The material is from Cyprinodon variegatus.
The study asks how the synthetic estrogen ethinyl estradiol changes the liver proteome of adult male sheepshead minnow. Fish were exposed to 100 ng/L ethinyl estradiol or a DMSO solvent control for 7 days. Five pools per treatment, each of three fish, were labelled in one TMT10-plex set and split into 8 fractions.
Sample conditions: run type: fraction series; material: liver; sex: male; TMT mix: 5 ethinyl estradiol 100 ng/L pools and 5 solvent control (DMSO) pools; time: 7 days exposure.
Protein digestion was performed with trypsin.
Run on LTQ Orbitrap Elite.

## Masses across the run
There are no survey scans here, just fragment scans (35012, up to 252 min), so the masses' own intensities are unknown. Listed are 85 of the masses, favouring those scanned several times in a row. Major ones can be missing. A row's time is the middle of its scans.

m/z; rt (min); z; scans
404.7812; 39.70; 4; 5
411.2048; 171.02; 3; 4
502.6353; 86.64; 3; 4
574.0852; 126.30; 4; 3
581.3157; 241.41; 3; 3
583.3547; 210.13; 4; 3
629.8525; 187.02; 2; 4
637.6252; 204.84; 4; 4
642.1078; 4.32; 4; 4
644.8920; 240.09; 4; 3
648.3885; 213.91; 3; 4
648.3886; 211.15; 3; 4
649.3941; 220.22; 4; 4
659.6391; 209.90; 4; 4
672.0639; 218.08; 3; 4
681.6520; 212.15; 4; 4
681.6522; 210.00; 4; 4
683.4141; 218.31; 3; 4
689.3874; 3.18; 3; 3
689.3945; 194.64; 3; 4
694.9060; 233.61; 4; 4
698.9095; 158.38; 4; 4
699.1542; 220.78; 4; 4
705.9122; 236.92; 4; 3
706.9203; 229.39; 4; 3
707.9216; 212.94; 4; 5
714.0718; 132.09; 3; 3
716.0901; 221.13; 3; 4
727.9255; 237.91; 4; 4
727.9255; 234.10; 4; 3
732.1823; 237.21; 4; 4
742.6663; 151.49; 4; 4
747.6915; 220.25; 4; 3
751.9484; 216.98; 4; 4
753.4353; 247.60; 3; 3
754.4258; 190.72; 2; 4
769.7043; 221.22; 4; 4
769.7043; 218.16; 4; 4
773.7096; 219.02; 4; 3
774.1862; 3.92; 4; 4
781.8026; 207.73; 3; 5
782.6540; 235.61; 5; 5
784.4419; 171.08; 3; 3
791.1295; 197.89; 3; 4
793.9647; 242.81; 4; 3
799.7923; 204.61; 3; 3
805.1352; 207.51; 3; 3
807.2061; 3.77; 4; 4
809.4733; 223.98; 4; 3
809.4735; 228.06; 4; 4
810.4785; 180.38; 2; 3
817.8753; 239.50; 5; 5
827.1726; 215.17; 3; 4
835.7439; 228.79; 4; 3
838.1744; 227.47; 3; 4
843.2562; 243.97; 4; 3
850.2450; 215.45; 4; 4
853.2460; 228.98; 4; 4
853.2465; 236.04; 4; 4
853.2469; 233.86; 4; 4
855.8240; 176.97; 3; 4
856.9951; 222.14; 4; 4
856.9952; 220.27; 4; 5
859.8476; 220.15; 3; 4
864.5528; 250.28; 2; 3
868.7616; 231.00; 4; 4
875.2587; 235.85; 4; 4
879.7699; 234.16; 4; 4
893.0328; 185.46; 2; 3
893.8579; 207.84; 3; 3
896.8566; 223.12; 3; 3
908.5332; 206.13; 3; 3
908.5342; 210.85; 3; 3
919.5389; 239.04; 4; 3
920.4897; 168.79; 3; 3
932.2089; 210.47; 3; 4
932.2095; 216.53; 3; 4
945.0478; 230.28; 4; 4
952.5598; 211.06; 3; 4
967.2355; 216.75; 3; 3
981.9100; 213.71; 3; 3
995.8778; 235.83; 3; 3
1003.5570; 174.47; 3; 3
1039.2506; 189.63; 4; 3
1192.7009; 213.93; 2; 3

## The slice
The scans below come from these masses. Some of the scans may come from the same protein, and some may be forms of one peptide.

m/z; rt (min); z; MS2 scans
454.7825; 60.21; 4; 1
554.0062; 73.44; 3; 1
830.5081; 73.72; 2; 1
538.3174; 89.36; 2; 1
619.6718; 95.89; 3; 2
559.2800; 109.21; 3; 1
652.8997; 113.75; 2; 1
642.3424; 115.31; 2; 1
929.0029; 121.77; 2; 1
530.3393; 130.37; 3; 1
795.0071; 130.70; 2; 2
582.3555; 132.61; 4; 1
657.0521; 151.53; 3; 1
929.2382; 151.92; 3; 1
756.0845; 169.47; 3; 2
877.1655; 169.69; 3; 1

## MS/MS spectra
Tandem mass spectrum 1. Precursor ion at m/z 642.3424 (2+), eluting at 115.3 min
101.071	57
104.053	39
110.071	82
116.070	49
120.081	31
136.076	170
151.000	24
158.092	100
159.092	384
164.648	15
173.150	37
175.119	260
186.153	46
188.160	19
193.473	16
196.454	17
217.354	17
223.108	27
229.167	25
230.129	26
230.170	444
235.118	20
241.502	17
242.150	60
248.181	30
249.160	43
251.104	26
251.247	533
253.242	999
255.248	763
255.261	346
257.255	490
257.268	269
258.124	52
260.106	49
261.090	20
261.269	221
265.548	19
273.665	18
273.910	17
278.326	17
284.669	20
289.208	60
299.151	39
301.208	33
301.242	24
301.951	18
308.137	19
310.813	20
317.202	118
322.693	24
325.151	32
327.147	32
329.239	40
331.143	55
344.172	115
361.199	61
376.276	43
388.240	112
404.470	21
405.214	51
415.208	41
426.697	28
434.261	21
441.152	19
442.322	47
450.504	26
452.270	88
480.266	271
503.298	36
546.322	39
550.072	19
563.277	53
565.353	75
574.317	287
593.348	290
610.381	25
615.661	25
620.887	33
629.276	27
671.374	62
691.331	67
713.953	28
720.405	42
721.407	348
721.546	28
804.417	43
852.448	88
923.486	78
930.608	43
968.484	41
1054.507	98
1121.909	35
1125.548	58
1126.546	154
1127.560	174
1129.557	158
Call: [TMT6plex]-SYIQMAWR [secure]
Source protein: Hydroxysteroid (11-beta) dehydrogenase 1-like a (A0A3Q2EB19)
Assigned peaks:
175.12  y1
361.20  y2
563.28  y4
691.33  y5
804.42  y6
317.20  b1
480.27  b2
593.35  b3
721.41  b4
852.45  b5
923.49  b6
158.09  y1-NH3
344.17  y2-NH3
415.21  y3-NH3
289.21  a1
452.27  a2
565.35  a3
331.14  internal QMA
405.21  internal YIQ
101.07  imm Q
104.05  imm M
136.08  imm Y
159.09  imm W
230.17  intact tag

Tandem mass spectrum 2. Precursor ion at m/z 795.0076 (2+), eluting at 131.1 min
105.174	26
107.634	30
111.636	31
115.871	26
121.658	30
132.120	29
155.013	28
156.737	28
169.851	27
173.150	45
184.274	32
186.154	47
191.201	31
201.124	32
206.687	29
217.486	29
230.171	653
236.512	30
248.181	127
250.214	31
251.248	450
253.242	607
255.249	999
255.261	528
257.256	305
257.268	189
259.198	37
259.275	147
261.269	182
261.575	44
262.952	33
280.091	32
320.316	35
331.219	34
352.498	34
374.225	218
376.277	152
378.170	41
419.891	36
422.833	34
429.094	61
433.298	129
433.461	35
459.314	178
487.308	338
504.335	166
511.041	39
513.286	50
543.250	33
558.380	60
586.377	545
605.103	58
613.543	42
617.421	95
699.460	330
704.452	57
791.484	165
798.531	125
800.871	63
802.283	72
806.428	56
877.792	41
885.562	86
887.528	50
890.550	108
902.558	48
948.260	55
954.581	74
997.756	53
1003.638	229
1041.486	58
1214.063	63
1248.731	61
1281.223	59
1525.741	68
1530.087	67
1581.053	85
Call: [TMT6plex]-GSLVIVSSIAGK[TMT6plex] [secure]
Source protein: Hydroxysteroid (11-beta) dehydrogenase 1-like a (A0A3Q2EB19)
Assigned peaks:
376.28  y1
433.30  y2
504.34  y3
617.42  y4
704.45  y5
791.48  y6
890.55  y7
1003.64  y8
374.23  b2
487.31  b3
586.38  b4
699.46  b5
798.53  b6
885.56  b7
954.58  b8-H2O
259.20  a1
459.31  a3
558.38  a4
230.17  intact tag

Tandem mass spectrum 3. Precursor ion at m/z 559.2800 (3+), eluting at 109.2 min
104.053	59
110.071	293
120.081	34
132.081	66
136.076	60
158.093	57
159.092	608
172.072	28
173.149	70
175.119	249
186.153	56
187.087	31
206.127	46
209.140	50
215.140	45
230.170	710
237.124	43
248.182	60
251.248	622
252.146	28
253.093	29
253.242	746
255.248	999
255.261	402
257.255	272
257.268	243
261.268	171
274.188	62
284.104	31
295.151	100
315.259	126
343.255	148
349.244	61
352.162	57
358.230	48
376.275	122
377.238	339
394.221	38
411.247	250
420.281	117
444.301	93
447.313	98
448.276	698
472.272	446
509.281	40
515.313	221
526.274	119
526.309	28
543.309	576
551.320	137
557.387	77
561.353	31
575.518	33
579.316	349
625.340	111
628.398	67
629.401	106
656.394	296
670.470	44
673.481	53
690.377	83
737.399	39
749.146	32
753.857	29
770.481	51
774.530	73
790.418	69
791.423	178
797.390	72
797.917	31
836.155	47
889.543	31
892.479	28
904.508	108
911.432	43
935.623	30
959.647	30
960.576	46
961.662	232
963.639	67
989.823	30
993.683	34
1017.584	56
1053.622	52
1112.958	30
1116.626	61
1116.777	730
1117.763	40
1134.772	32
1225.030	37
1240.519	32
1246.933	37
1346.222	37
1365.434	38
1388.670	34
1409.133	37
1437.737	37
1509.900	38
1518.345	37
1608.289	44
Call: [TMT6plex]-FAMWNGDVDHVR [secure]
Source protein: Hydroxysteroid (11-beta) dehydrogenase 1-like a (A0A3Q2EB19)
Assigned peaks:
175.12  y1
274.19  y2
411.25  y3
206.13  y3^2
526.27  y4
625.34  y5
797.39  y7
911.43  y8
377.24  b1
448.28  b2
579.32  b3
158.09  y1-NH3
394.22  y3-NH3
349.24  a1
420.28  a2
551.32  a3
352.16  internal VDH
104.05  imm M
110.07  imm H
120.08  imm F
159.09  imm W
230.17  intact tag
Likely interfering peptide: [TMT6plex]-GANAIIITYTLHR [z=3] - b2 358.23, b3 472.27, y4 526.31, b4 543.31, b5 656.39, y6 790.42

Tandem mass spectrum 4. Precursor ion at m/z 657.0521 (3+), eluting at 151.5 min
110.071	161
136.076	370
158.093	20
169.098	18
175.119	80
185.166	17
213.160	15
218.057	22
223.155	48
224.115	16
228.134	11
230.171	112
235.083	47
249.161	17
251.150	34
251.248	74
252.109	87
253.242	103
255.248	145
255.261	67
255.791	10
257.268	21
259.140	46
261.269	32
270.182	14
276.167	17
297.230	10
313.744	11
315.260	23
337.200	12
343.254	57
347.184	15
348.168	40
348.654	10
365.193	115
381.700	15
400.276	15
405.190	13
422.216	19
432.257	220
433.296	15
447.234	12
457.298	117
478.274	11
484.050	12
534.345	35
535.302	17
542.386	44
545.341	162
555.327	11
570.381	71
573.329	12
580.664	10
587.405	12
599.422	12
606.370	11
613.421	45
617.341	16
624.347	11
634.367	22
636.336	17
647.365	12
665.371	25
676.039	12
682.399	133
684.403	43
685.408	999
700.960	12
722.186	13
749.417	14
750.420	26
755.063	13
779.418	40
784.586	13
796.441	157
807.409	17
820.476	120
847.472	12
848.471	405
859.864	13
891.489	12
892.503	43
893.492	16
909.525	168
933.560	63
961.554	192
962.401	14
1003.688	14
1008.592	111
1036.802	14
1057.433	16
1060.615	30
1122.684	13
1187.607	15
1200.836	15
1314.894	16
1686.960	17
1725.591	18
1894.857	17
Call: [TMT6plex]-LGGLDYLVLNHIGVTR [secure]
Source protein: Hydroxysteroid (11-beta) dehydrogenase 1-like a (A0A3Q2EB19)
Assigned peaks:
175.12  y1
276.17  y2
432.26  y4
545.34  y5
682.40  y6
796.44  y7
909.53  y8
1008.59  y9
343.25  b1
400.28  b2
457.30  b3
570.38  b4
685.41  b5
848.47  b6
961.55  b7
1060.62  b8
158.09  y1-NH3
259.14  y2-NH3
665.37  y6-NH3
779.42  y7-NH3
892.50  y8-NH3
634.37  y11-NH3^2
315.26  a1
542.39  a4
820.48  a6
933.56  a7
185.17  internal LV-CO
213.16  internal LV
223.16  internal HI-CO
224.12  internal NH-CO
228.13  internal LN
251.15  internal HI
252.11  internal NH
270.18  internal IGV
365.19  internal LNH
422.22  internal NHIG
478.27  internal LNHI
110.07  imm H
136.08  imm Y
230.17  intact tag
Likely interfering peptide: [TMT6plex]-YGWLAAPPAYISAK[TMT6plex] [z=3] - y3 534.35, b3 636.34, b4 749.42, b6 891.49

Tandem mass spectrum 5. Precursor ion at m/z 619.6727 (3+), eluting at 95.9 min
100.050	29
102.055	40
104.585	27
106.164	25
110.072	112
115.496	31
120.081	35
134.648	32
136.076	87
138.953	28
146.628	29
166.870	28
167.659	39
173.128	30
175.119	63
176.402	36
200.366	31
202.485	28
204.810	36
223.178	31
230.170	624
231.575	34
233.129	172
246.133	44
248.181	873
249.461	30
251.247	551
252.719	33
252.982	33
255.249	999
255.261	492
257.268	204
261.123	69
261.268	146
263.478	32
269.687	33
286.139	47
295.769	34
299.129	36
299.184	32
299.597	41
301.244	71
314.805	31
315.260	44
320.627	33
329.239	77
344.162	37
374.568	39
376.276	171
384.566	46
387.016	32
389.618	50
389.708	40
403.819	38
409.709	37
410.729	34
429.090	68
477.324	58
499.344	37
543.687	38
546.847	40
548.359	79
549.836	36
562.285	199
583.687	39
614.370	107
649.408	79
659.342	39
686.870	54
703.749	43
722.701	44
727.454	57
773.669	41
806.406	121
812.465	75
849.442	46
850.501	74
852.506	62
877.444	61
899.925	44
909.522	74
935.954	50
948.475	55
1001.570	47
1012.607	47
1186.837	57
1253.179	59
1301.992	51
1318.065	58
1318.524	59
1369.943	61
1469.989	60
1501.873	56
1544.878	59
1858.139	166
Call: [TMT6plex]-MSNPFAAPYTATK[TMT6plex] [probable]
Source protein: Hydroxysteroid (11-beta) dehydrogenase 1-like a (A0A3Q2EB19)
Assigned peaks:
376.28  y1
477.32  y2
548.36  y3
649.41  y4
812.47  y5
909.52  y6
562.29  b3
659.34  b4
806.41  b5
877.44  b6
948.48  b7
120.08  imm F
136.08  imm Y
230.17  intact tag

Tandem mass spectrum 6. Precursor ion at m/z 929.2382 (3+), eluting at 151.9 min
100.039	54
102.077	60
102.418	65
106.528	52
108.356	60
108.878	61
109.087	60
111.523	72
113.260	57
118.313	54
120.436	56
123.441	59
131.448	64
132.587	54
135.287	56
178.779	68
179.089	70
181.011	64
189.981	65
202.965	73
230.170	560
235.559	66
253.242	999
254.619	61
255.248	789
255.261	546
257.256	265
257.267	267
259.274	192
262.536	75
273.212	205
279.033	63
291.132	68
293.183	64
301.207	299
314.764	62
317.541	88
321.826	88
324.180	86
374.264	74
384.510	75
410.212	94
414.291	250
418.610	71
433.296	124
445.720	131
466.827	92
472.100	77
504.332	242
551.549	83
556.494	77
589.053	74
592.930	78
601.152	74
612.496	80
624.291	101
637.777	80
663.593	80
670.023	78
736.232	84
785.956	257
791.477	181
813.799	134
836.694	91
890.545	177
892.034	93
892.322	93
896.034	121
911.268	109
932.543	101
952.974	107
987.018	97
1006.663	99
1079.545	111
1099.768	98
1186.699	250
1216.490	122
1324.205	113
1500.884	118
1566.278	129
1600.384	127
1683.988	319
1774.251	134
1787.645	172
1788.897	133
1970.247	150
Compared with scan 2, this peptide measures about 1196.69 Da heavier. The peaks in common include scan 2's y2, y3, y6 and y7. Shifted by that mass: scan 2's b3 to 1683.99 (b12 here).
Call: [TMT6plex]-ALPTLEQSK[TMT6plex]GSLVIVSSIAGK[TMT6plex] [probable]
Source protein: Hydroxysteroid (11-beta) dehydrogenase 1-like a (A0A3Q2EB19)
Assigned peaks:
433.30  y2
504.33  y3
791.48  y6
890.55  y7
1186.70  y19^2
301.21  b1
414.29  b2
785.96  b11^2
1683.99  b12
892.03  b13^2
273.21  a1
230.17  intact tag

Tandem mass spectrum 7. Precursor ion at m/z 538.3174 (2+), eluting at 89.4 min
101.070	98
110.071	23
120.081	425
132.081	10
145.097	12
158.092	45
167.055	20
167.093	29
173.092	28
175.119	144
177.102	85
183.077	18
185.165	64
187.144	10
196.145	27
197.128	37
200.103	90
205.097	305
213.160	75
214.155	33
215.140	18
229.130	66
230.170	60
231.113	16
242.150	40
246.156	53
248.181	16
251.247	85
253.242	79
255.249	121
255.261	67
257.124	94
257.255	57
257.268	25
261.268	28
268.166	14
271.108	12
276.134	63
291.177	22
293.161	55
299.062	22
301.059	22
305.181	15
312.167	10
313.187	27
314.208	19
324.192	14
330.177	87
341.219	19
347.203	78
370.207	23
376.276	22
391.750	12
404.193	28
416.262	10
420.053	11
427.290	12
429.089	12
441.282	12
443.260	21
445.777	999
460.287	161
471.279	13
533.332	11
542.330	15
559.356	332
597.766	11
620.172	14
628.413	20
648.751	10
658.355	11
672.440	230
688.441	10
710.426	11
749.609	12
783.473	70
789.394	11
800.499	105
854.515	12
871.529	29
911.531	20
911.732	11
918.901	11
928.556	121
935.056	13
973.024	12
Call: FGAQIVITAR [secure]
Source protein: Hydroxysteroid (11-beta) dehydrogenase 1-like a (A0A3Q2EB19)
Assigned peaks:
175.12  y1
246.16  y2
347.20  y3
460.29  y4
559.36  y5
672.44  y6
800.50  y7
871.53  y8
928.56  y9
205.10  b2
276.13  b3
404.19  b4
158.09  y1-NH3
229.13  y2-NH3
330.18  y3-NH3
443.26  y4-NH3
542.33  y5-NH3
783.47  y7-NH3
391.75  y7-H2O^2
854.52  y8-NH3
911.53  y9-NH3
177.10  a2
145.10  internal TA-CO
173.09  internal TA
185.17  internal IV-CO
187.14  internal IT-CO
197.13  internal IT-H2O
200.10  internal AQ
213.16  internal IV
214.16  internal QI-CO
215.14  internal IT
242.15  internal QI
257.12  internal GAQ
313.19  internal AQI
314.21  internal VIT
341.22  internal QIV
370.21  internal GAQI
427.29  internal IVIT
101.07  imm Q
120.08  imm F

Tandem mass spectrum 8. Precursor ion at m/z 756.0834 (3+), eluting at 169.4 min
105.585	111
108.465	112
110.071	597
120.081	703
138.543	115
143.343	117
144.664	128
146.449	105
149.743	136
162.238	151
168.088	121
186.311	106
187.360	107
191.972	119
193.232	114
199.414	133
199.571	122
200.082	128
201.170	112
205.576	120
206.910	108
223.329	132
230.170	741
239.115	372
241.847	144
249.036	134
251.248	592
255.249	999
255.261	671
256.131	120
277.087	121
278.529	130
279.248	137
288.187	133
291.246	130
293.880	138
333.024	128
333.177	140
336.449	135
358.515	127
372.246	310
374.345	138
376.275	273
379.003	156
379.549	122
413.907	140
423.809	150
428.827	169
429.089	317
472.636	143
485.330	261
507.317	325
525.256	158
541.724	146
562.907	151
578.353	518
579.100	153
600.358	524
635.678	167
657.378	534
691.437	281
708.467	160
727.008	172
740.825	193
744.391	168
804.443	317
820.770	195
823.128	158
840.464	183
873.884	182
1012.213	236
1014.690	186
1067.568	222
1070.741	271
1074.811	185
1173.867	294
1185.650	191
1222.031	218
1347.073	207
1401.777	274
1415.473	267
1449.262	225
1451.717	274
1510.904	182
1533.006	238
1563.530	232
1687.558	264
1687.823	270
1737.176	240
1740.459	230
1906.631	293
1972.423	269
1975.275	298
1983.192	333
Call: [TMT6plex]-AALN[Deamidated]GFFGSLTHELAMK[TMT6plex] [secure]
Source protein: Hydroxysteroid (11-beta) dehydrogenase 1-like a (A0A3Q2EB19)
Assigned peaks:
376.28  y1
507.32  y2
578.35  y3
691.44  y4
372.25  b2
485.33  b3
600.36  b4
657.38  b5
804.44  b6
110.07  imm H
120.08  imm F
230.17  intact tag

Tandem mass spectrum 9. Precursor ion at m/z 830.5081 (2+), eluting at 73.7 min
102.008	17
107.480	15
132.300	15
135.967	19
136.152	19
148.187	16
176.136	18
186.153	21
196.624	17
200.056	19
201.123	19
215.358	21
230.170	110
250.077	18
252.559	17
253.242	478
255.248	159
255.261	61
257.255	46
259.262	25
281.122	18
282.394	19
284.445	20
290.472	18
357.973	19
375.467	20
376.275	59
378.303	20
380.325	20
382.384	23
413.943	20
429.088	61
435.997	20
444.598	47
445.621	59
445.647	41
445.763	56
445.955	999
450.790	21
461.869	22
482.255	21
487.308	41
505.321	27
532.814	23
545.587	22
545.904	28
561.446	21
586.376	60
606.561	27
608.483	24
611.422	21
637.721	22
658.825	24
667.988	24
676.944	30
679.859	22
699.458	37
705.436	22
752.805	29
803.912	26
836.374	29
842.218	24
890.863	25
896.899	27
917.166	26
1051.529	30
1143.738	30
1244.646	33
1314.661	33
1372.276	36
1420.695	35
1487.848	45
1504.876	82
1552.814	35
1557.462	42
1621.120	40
Call: EK[TMT6plex]VLQQVTEK[TMT6plex] [favoured]
Source protein: Hydroxysteroid (11-beta) dehydrogenase 1-like a (A0A3Q2EB19), if the peptide is right
Assigned peaks:
376.28  y1
505.32  y2
705.44  y4
487.31  b2
586.38  b3
699.46  b4
230.17  intact tag

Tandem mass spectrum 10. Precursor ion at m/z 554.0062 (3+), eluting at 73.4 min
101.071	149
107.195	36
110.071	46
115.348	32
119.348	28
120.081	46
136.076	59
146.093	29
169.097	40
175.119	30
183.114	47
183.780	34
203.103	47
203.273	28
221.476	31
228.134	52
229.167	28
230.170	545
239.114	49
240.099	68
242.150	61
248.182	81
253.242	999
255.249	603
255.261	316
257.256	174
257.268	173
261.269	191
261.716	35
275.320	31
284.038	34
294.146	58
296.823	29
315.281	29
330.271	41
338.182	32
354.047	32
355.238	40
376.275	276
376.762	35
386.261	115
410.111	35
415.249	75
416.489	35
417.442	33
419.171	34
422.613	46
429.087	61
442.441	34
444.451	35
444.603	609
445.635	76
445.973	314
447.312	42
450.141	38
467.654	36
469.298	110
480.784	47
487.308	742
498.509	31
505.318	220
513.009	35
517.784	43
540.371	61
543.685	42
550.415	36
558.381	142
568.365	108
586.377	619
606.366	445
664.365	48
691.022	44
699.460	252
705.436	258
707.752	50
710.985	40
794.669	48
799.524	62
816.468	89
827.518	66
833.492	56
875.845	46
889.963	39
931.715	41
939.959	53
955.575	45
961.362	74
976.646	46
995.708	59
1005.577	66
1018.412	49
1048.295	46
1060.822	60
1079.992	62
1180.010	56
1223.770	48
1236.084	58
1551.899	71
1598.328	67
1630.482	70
Call: EK[TMT6plex]VLQQVTEK[TMT6plex] [secure]
Source protein: Hydroxysteroid (11-beta) dehydrogenase 1-like a (A0A3Q2EB19)
Assigned peaks:
376.28  y1
505.32  y2
606.37  y3
705.44  y4
833.49  y5
487.31  b2
586.38  b3
699.46  b4
827.52  b5
955.58  b6
816.47  y5-NH3
469.30  b2-H2O
568.37  b3-H2O
558.38  a3
799.52  a5
101.07  imm Q
230.17  intact tag

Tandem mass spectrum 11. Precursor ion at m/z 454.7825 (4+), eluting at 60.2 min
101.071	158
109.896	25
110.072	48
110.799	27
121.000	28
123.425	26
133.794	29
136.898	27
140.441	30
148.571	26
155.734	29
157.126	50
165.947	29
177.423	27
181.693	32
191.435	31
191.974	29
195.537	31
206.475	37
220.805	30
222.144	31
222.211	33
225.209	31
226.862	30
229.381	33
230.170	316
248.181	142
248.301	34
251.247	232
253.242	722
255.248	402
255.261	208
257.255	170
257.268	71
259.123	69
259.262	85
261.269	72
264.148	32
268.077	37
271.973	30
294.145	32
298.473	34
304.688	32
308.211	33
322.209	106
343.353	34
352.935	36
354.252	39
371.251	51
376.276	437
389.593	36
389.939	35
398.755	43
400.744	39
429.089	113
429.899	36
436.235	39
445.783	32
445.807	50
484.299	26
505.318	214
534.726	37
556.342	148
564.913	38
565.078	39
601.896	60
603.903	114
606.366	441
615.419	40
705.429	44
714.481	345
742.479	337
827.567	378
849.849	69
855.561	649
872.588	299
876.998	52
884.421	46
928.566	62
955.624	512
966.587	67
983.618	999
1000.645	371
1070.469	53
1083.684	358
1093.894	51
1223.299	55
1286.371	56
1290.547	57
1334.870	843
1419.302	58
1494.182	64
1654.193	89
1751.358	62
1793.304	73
Against scan 10, this peptide measures about 156.10 Da heavier. The peaks in common include that scan's y1, y2, y3 and y4. Shifted by that mass: that scan's b3 to 742.48 (b4 here), b4 to 855.56 (b5 here), b5 to 983.62 (b6 here).
Call: REK[TMT6plex]VLQQVTEK[TMT6plex] [secure]
Source protein: Hydroxysteroid (11-beta) dehydrogenase 1-like a (A0A3Q2EB19)
Assigned peaks:
376.28  y1
505.32  y2
606.37  y3
705.43  y4
322.21  b3^2
742.48  b4
855.56  b5
983.62  b6
556.34  b7^2
966.59  b6-NH3
615.42  a3
714.48  a4
827.57  a5
955.62  a6
101.07  imm Q
230.17  intact tag

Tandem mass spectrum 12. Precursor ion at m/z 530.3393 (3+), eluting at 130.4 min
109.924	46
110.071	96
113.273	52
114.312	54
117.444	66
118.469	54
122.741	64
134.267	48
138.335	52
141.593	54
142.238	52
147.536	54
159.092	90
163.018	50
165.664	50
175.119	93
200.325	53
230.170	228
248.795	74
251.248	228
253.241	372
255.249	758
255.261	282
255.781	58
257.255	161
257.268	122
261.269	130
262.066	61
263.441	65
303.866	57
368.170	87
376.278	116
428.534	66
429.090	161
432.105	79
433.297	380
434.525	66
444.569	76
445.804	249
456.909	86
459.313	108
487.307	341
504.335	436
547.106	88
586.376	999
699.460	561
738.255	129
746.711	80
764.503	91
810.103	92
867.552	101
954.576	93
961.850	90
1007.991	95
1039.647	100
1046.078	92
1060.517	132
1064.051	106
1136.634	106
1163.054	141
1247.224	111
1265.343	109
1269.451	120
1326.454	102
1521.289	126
Same neutral mass as scan 2, at another charge. Recurring here: scan 2's b3, b4, b5, y1, y2 and y3.
Call: [TMT6plex]-GSLVIVSSIAGK[TMT6plex] [secure]
Source protein: Hydroxysteroid (11-beta) dehydrogenase 1-like a (A0A3Q2EB19)
Assigned peaks:
376.28  y1
433.30  y2
504.34  y3
487.31  b3
586.38  b4
699.46  b5
867.55  b7-H2O
954.58  b8-H2O
459.31  a3
230.17  intact tag

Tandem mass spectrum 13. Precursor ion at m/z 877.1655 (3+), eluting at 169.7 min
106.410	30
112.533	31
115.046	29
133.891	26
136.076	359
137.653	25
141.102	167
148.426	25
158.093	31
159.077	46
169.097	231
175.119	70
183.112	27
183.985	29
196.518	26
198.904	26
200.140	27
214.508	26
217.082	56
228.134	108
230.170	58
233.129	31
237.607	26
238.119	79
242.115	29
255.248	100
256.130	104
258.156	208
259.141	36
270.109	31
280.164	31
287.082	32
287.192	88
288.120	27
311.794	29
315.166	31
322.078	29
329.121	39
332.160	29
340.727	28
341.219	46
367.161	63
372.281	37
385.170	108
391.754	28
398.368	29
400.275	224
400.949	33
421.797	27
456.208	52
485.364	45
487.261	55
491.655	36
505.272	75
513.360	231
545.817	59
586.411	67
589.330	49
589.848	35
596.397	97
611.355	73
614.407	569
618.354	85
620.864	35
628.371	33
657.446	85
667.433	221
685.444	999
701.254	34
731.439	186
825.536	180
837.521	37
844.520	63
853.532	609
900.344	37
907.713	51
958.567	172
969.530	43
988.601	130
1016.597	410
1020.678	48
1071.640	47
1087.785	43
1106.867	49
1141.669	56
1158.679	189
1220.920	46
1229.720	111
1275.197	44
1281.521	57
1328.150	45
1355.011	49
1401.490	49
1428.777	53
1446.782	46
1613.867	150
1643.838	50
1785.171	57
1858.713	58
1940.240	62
Call: [TMT6plex]-GIITAPAYPASEASLNIIITGATR [secure]
Source protein: Hydroxysteroid (11-beta) dehydrogenase 1-like a (A0A3Q2EB19)
Assigned peaks:
175.12  y1
505.27  y5
618.35  y6
731.44  y7
844.52  y8
958.57  y9
1158.68  y11
1229.72  y12
287.19  b1
400.28  b2
513.36  b3
614.41  b4
685.44  b5
853.53  b7
1016.60  b8
158.09  y1-NH3
258.16  y2-H2O
259.14  y2-NH3
487.26  y5-H2O
1428.78  y14-NH3
596.40  b4-H2O
667.43  b5-H2O
372.28  a2
485.36  a3
586.41  a4
657.45  a5
825.54  a7
988.60  a8
141.10  internal AP-CO
159.08  internal AS
169.10  internal AP
200.14  internal LN-CO
217.08  internal SE
228.13  internal LN
238.12  internal PAS-H2O
256.13  internal PAS
270.11  internal ASE-H2O
288.12  internal ASE
315.17  internal SLN
332.16  internal PAY
341.22  internal LNI
385.17  internal PASE
456.21  internal PASEA
136.08  imm Y
230.17  intact tag

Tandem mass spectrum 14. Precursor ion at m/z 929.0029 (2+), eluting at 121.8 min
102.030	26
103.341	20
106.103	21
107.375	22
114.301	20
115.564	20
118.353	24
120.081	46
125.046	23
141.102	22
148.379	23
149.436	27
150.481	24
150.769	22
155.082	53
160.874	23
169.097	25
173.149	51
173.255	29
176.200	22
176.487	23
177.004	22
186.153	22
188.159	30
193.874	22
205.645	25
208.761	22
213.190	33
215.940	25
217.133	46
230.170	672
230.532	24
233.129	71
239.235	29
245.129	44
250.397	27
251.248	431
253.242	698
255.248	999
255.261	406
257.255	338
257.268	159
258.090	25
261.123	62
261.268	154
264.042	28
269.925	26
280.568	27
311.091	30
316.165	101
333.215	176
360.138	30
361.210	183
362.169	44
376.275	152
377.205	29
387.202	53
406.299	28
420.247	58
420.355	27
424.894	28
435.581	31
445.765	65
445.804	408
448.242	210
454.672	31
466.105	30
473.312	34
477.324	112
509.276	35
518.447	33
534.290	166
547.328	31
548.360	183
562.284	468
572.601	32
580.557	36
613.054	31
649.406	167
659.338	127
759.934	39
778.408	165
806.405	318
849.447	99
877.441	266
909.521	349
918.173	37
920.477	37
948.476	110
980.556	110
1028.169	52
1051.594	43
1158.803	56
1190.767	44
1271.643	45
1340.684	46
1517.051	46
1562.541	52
Same neutral mass as scan 5, at another charge, but 26 min later. The peaks in common include scan 5's b5, b6, b7, y1, y2, y3, y4 and y6.
Call: [TMT6plex]-MSNPFAAPYTATK[TMT6plex] [secure]
Source protein: Hydroxysteroid (11-beta) dehydrogenase 1-like a (A0A3Q2EB19)
Assigned peaks:
376.28  y1
477.32  y2
548.36  y3
649.41  y4
909.52  y6
980.56  y7
1051.59  y8
361.21  b1
448.24  b2
562.28  b3
659.34  b4
806.41  b5
877.44  b6
948.48  b7
333.22  a1
420.25  a2
534.29  a3
778.41  a5
849.45  a6
316.17  internal PFA
362.17  internal PYT
387.20  internal PFAA
120.08  imm F
230.17  intact tag

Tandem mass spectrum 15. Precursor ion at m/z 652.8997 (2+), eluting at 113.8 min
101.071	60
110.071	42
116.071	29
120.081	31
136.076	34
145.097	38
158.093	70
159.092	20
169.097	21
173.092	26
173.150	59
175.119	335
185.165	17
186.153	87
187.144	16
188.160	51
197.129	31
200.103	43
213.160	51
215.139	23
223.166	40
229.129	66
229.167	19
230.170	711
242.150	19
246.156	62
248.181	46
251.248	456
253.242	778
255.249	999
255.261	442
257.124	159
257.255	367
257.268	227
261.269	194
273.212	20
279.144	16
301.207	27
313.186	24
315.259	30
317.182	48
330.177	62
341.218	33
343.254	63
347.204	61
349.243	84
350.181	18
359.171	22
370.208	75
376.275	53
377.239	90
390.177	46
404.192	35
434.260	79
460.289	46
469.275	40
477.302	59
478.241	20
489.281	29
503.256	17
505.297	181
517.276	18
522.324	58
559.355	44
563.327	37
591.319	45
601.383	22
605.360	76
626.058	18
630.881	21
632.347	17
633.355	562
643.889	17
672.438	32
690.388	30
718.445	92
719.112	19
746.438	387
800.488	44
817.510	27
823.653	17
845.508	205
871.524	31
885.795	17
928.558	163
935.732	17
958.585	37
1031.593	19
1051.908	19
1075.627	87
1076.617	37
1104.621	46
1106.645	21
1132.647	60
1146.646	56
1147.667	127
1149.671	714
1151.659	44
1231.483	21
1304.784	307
Against scan 7, the neutral mass is about 229.16 Da heavier. The peaks in common include scan 7's y1, y2, y3, y4, y5, y6 and y9. Shifted by that mass: scan 7's b2 to 434.26, b3 to 505.30, b4 to 633.36.
Call: [TMT6plex]-FGAQIVITAR [secure]
Source protein: Hydroxysteroid (11-beta) dehydrogenase 1-like a (A0A3Q2EB19)
Assigned peaks:
175.12  y1
246.16  y2
347.20  y3
460.29  y4
559.36  y5
672.44  y6
928.56  y9
377.24  b1
434.26  b2
505.30  b3
633.36  b4
746.44  b5
845.51  b6
958.59  b7
158.09  y1-NH3
229.13  y2-NH3
330.18  y3-NH3
349.24  a1
477.30  a3
605.36  a4
718.45  a5
817.51  a6
643.89  precursor-H2O^2
1304.78  precursor
257.12  internal GAQ
313.19  internal AQI
341.22  internal QIV
370.21  internal GAQI
101.07  imm Q
120.08  imm F
230.17  intact tag

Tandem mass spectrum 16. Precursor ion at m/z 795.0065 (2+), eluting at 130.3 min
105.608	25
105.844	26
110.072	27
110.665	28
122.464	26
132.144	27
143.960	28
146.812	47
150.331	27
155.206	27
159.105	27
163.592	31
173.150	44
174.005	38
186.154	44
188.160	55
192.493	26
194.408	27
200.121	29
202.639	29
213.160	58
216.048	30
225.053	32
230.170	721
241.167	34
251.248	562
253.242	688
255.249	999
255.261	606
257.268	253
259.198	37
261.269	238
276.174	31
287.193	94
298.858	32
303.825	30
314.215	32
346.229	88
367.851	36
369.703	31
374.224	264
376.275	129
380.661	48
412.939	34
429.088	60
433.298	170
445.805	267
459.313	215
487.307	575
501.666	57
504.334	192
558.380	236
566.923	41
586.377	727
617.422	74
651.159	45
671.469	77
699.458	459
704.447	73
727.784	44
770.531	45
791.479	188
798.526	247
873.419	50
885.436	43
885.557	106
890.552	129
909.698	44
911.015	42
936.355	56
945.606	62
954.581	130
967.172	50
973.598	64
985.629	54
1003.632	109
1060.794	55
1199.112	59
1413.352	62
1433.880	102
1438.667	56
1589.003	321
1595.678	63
The same precursor as scan 2. Recurring here: that scan's y1, y2, y3, y4, y5, y6, y7 and y8.
Call: [TMT6plex]-GSLVIVSSIAGK[TMT6plex] [secure]
Source protein: Hydroxysteroid (11-beta) dehydrogenase 1-like a (A0A3Q2EB19)
Assigned peaks:
376.28  y1
433.30  y2
504.33  y3
617.42  y4
704.45  y5
791.48  y6
890.55  y7
1003.63  y8
287.19  b1
374.22  b2
487.31  b3
586.38  b4
699.46  b5
798.53  b6
885.56  b7
985.63  y8-H2O
954.58  b8-H2O
259.20  a1
346.23  a2
459.31  a3
558.38  a4
671.47  a5
770.53  a6
1589.00  precursor
230.17  intact tag

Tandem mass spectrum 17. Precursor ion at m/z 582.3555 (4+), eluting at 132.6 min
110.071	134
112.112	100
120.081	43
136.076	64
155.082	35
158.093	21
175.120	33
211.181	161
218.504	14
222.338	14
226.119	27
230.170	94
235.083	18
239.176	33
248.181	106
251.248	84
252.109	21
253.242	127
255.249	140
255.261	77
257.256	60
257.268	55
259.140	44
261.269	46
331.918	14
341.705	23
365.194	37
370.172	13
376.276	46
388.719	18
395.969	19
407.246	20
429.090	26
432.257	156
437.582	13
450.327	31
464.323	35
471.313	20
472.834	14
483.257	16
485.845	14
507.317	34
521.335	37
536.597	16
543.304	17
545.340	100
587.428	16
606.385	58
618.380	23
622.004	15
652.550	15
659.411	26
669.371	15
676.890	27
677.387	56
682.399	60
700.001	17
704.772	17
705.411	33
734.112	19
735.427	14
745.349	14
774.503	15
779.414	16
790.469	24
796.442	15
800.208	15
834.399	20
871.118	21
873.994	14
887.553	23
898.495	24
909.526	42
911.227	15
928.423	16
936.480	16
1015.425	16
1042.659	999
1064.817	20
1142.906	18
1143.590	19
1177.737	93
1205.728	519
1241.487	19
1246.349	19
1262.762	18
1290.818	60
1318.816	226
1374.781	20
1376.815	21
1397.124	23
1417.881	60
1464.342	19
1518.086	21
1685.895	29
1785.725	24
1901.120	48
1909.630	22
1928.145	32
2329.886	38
Relative to scan 4, this peptide measures about 357.26 Da heavier. Shared peaks include scan 4's y1, y4, y5, y6, y7 and y8. Shifted by that mass: scan 4's b5 to 1042.66 (b6 here), b6 to 1205.73 (b7 here), b7 to 1318.82 (b8 here), b8 to 1417.88 (b9 here).
Call: [TMT6plex]-K[TMT6plex]LGGLDYLVLNHIGVTR [secure]
Source protein: Hydroxysteroid (11-beta) dehydrogenase 1-like a (A0A3Q2EB19)
Assigned peaks:
175.12  y1
432.26  y4
545.34  y5
682.40  y6
341.71  y6^2
796.44  y7
909.53  y8
587.43  b1
464.32  b5^2
1042.66  b6
1205.73  b7
1318.82  b8
1417.88  b9
158.09  y1-NH3
259.14  y2-NH3
779.41  y7-NH3
1177.74  a7
1290.82  a8
252.11  internal NH
365.19  internal LNH
110.07  imm H
136.08  imm Y
230.17  intact tag

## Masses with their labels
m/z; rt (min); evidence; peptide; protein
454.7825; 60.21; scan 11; REK[TMT6plex]VLQQVTEK[TMT6plex]; Hydroxysteroid (11-beta) dehydrogenase 1-like a (A0A3Q2EB19)
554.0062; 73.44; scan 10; EK[TMT6plex]VLQQVTEK[TMT6plex]; Hydroxysteroid (11-beta) dehydrogenase 1-like a (A0A3Q2EB19)
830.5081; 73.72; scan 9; EK[TMT6plex]VLQQVTEK[TMT6plex] (uncertain); Hydroxysteroid (11-beta) dehydrogenase 1-like a (A0A3Q2EB19), if the peptide is right
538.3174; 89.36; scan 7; FGAQIVITAR; Hydroxysteroid (11-beta) dehydrogenase 1-like a (A0A3Q2EB19)
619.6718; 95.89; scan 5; [TMT6plex]-MSNPFAAPYTATK[TMT6plex]; Hydroxysteroid (11-beta) dehydrogenase 1-like a (A0A3Q2EB19)
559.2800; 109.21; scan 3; [TMT6plex]-FAMWNGDVDHVR; Hydroxysteroid (11-beta) dehydrogenase 1-like a (A0A3Q2EB19)
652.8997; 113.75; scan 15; [TMT6plex]-FGAQIVITAR; Hydroxysteroid (11-beta) dehydrogenase 1-like a (A0A3Q2EB19)
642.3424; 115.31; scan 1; [TMT6plex]-SYIQMAWR; Hydroxysteroid (11-beta) dehydrogenase 1-like a (A0A3Q2EB19)
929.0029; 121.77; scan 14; [TMT6plex]-MSNPFAAPYTATK[TMT6plex]; Hydroxysteroid (11-beta) dehydrogenase 1-like a (A0A3Q2EB19)
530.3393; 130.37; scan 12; [TMT6plex]-GSLVIVSSIAGK[TMT6plex]; Hydroxysteroid (11-beta) dehydrogenase 1-like a (A0A3Q2EB19)
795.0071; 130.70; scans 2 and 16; [TMT6plex]-GSLVIVSSIAGK[TMT6plex]; Hydroxysteroid (11-beta) dehydrogenase 1-like a (A0A3Q2EB19)
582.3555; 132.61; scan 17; [TMT6plex]-K[TMT6plex]LGGLDYLVLNHIGVTR; Hydroxysteroid (11-beta) dehydrogenase 1-like a (A0A3Q2EB19)
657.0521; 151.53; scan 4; [TMT6plex]-LGGLDYLVLNHIGVTR; Hydroxysteroid (11-beta) dehydrogenase 1-like a (A0A3Q2EB19)
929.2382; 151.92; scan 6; [TMT6plex]-ALPTLEQSK[TMT6plex]GSLVIVSSIAGK[TMT6plex]; Hydroxysteroid (11-beta) dehydrogenase 1-like a (A0A3Q2EB19)
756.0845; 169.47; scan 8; [TMT6plex]-AALN[Deamidated]GFFGSLTHELAMK[TMT6plex]; Hydroxysteroid (11-beta) dehydrogenase 1-like a (A0A3Q2EB19)
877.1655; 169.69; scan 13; [TMT6plex]-GIITAPAYPASEASLNIIITGATR; Hydroxysteroid (11-beta) dehydrogenase 1-like a (A0A3Q2EB19)

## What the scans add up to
- Scans 1, 2, 3, 4, 5, 6, 7, 8, 10, 11, 12, 13, 14, 15, 16 and 17: 12 peptides of Hydroxysteroid (11-beta) dehydrogenase 1-like a (A0A3Q2EB19). These scans cover residues 56-76, 108-136, 145-203 and 228-251 of its 287 residues. Scan 9 may belong here too.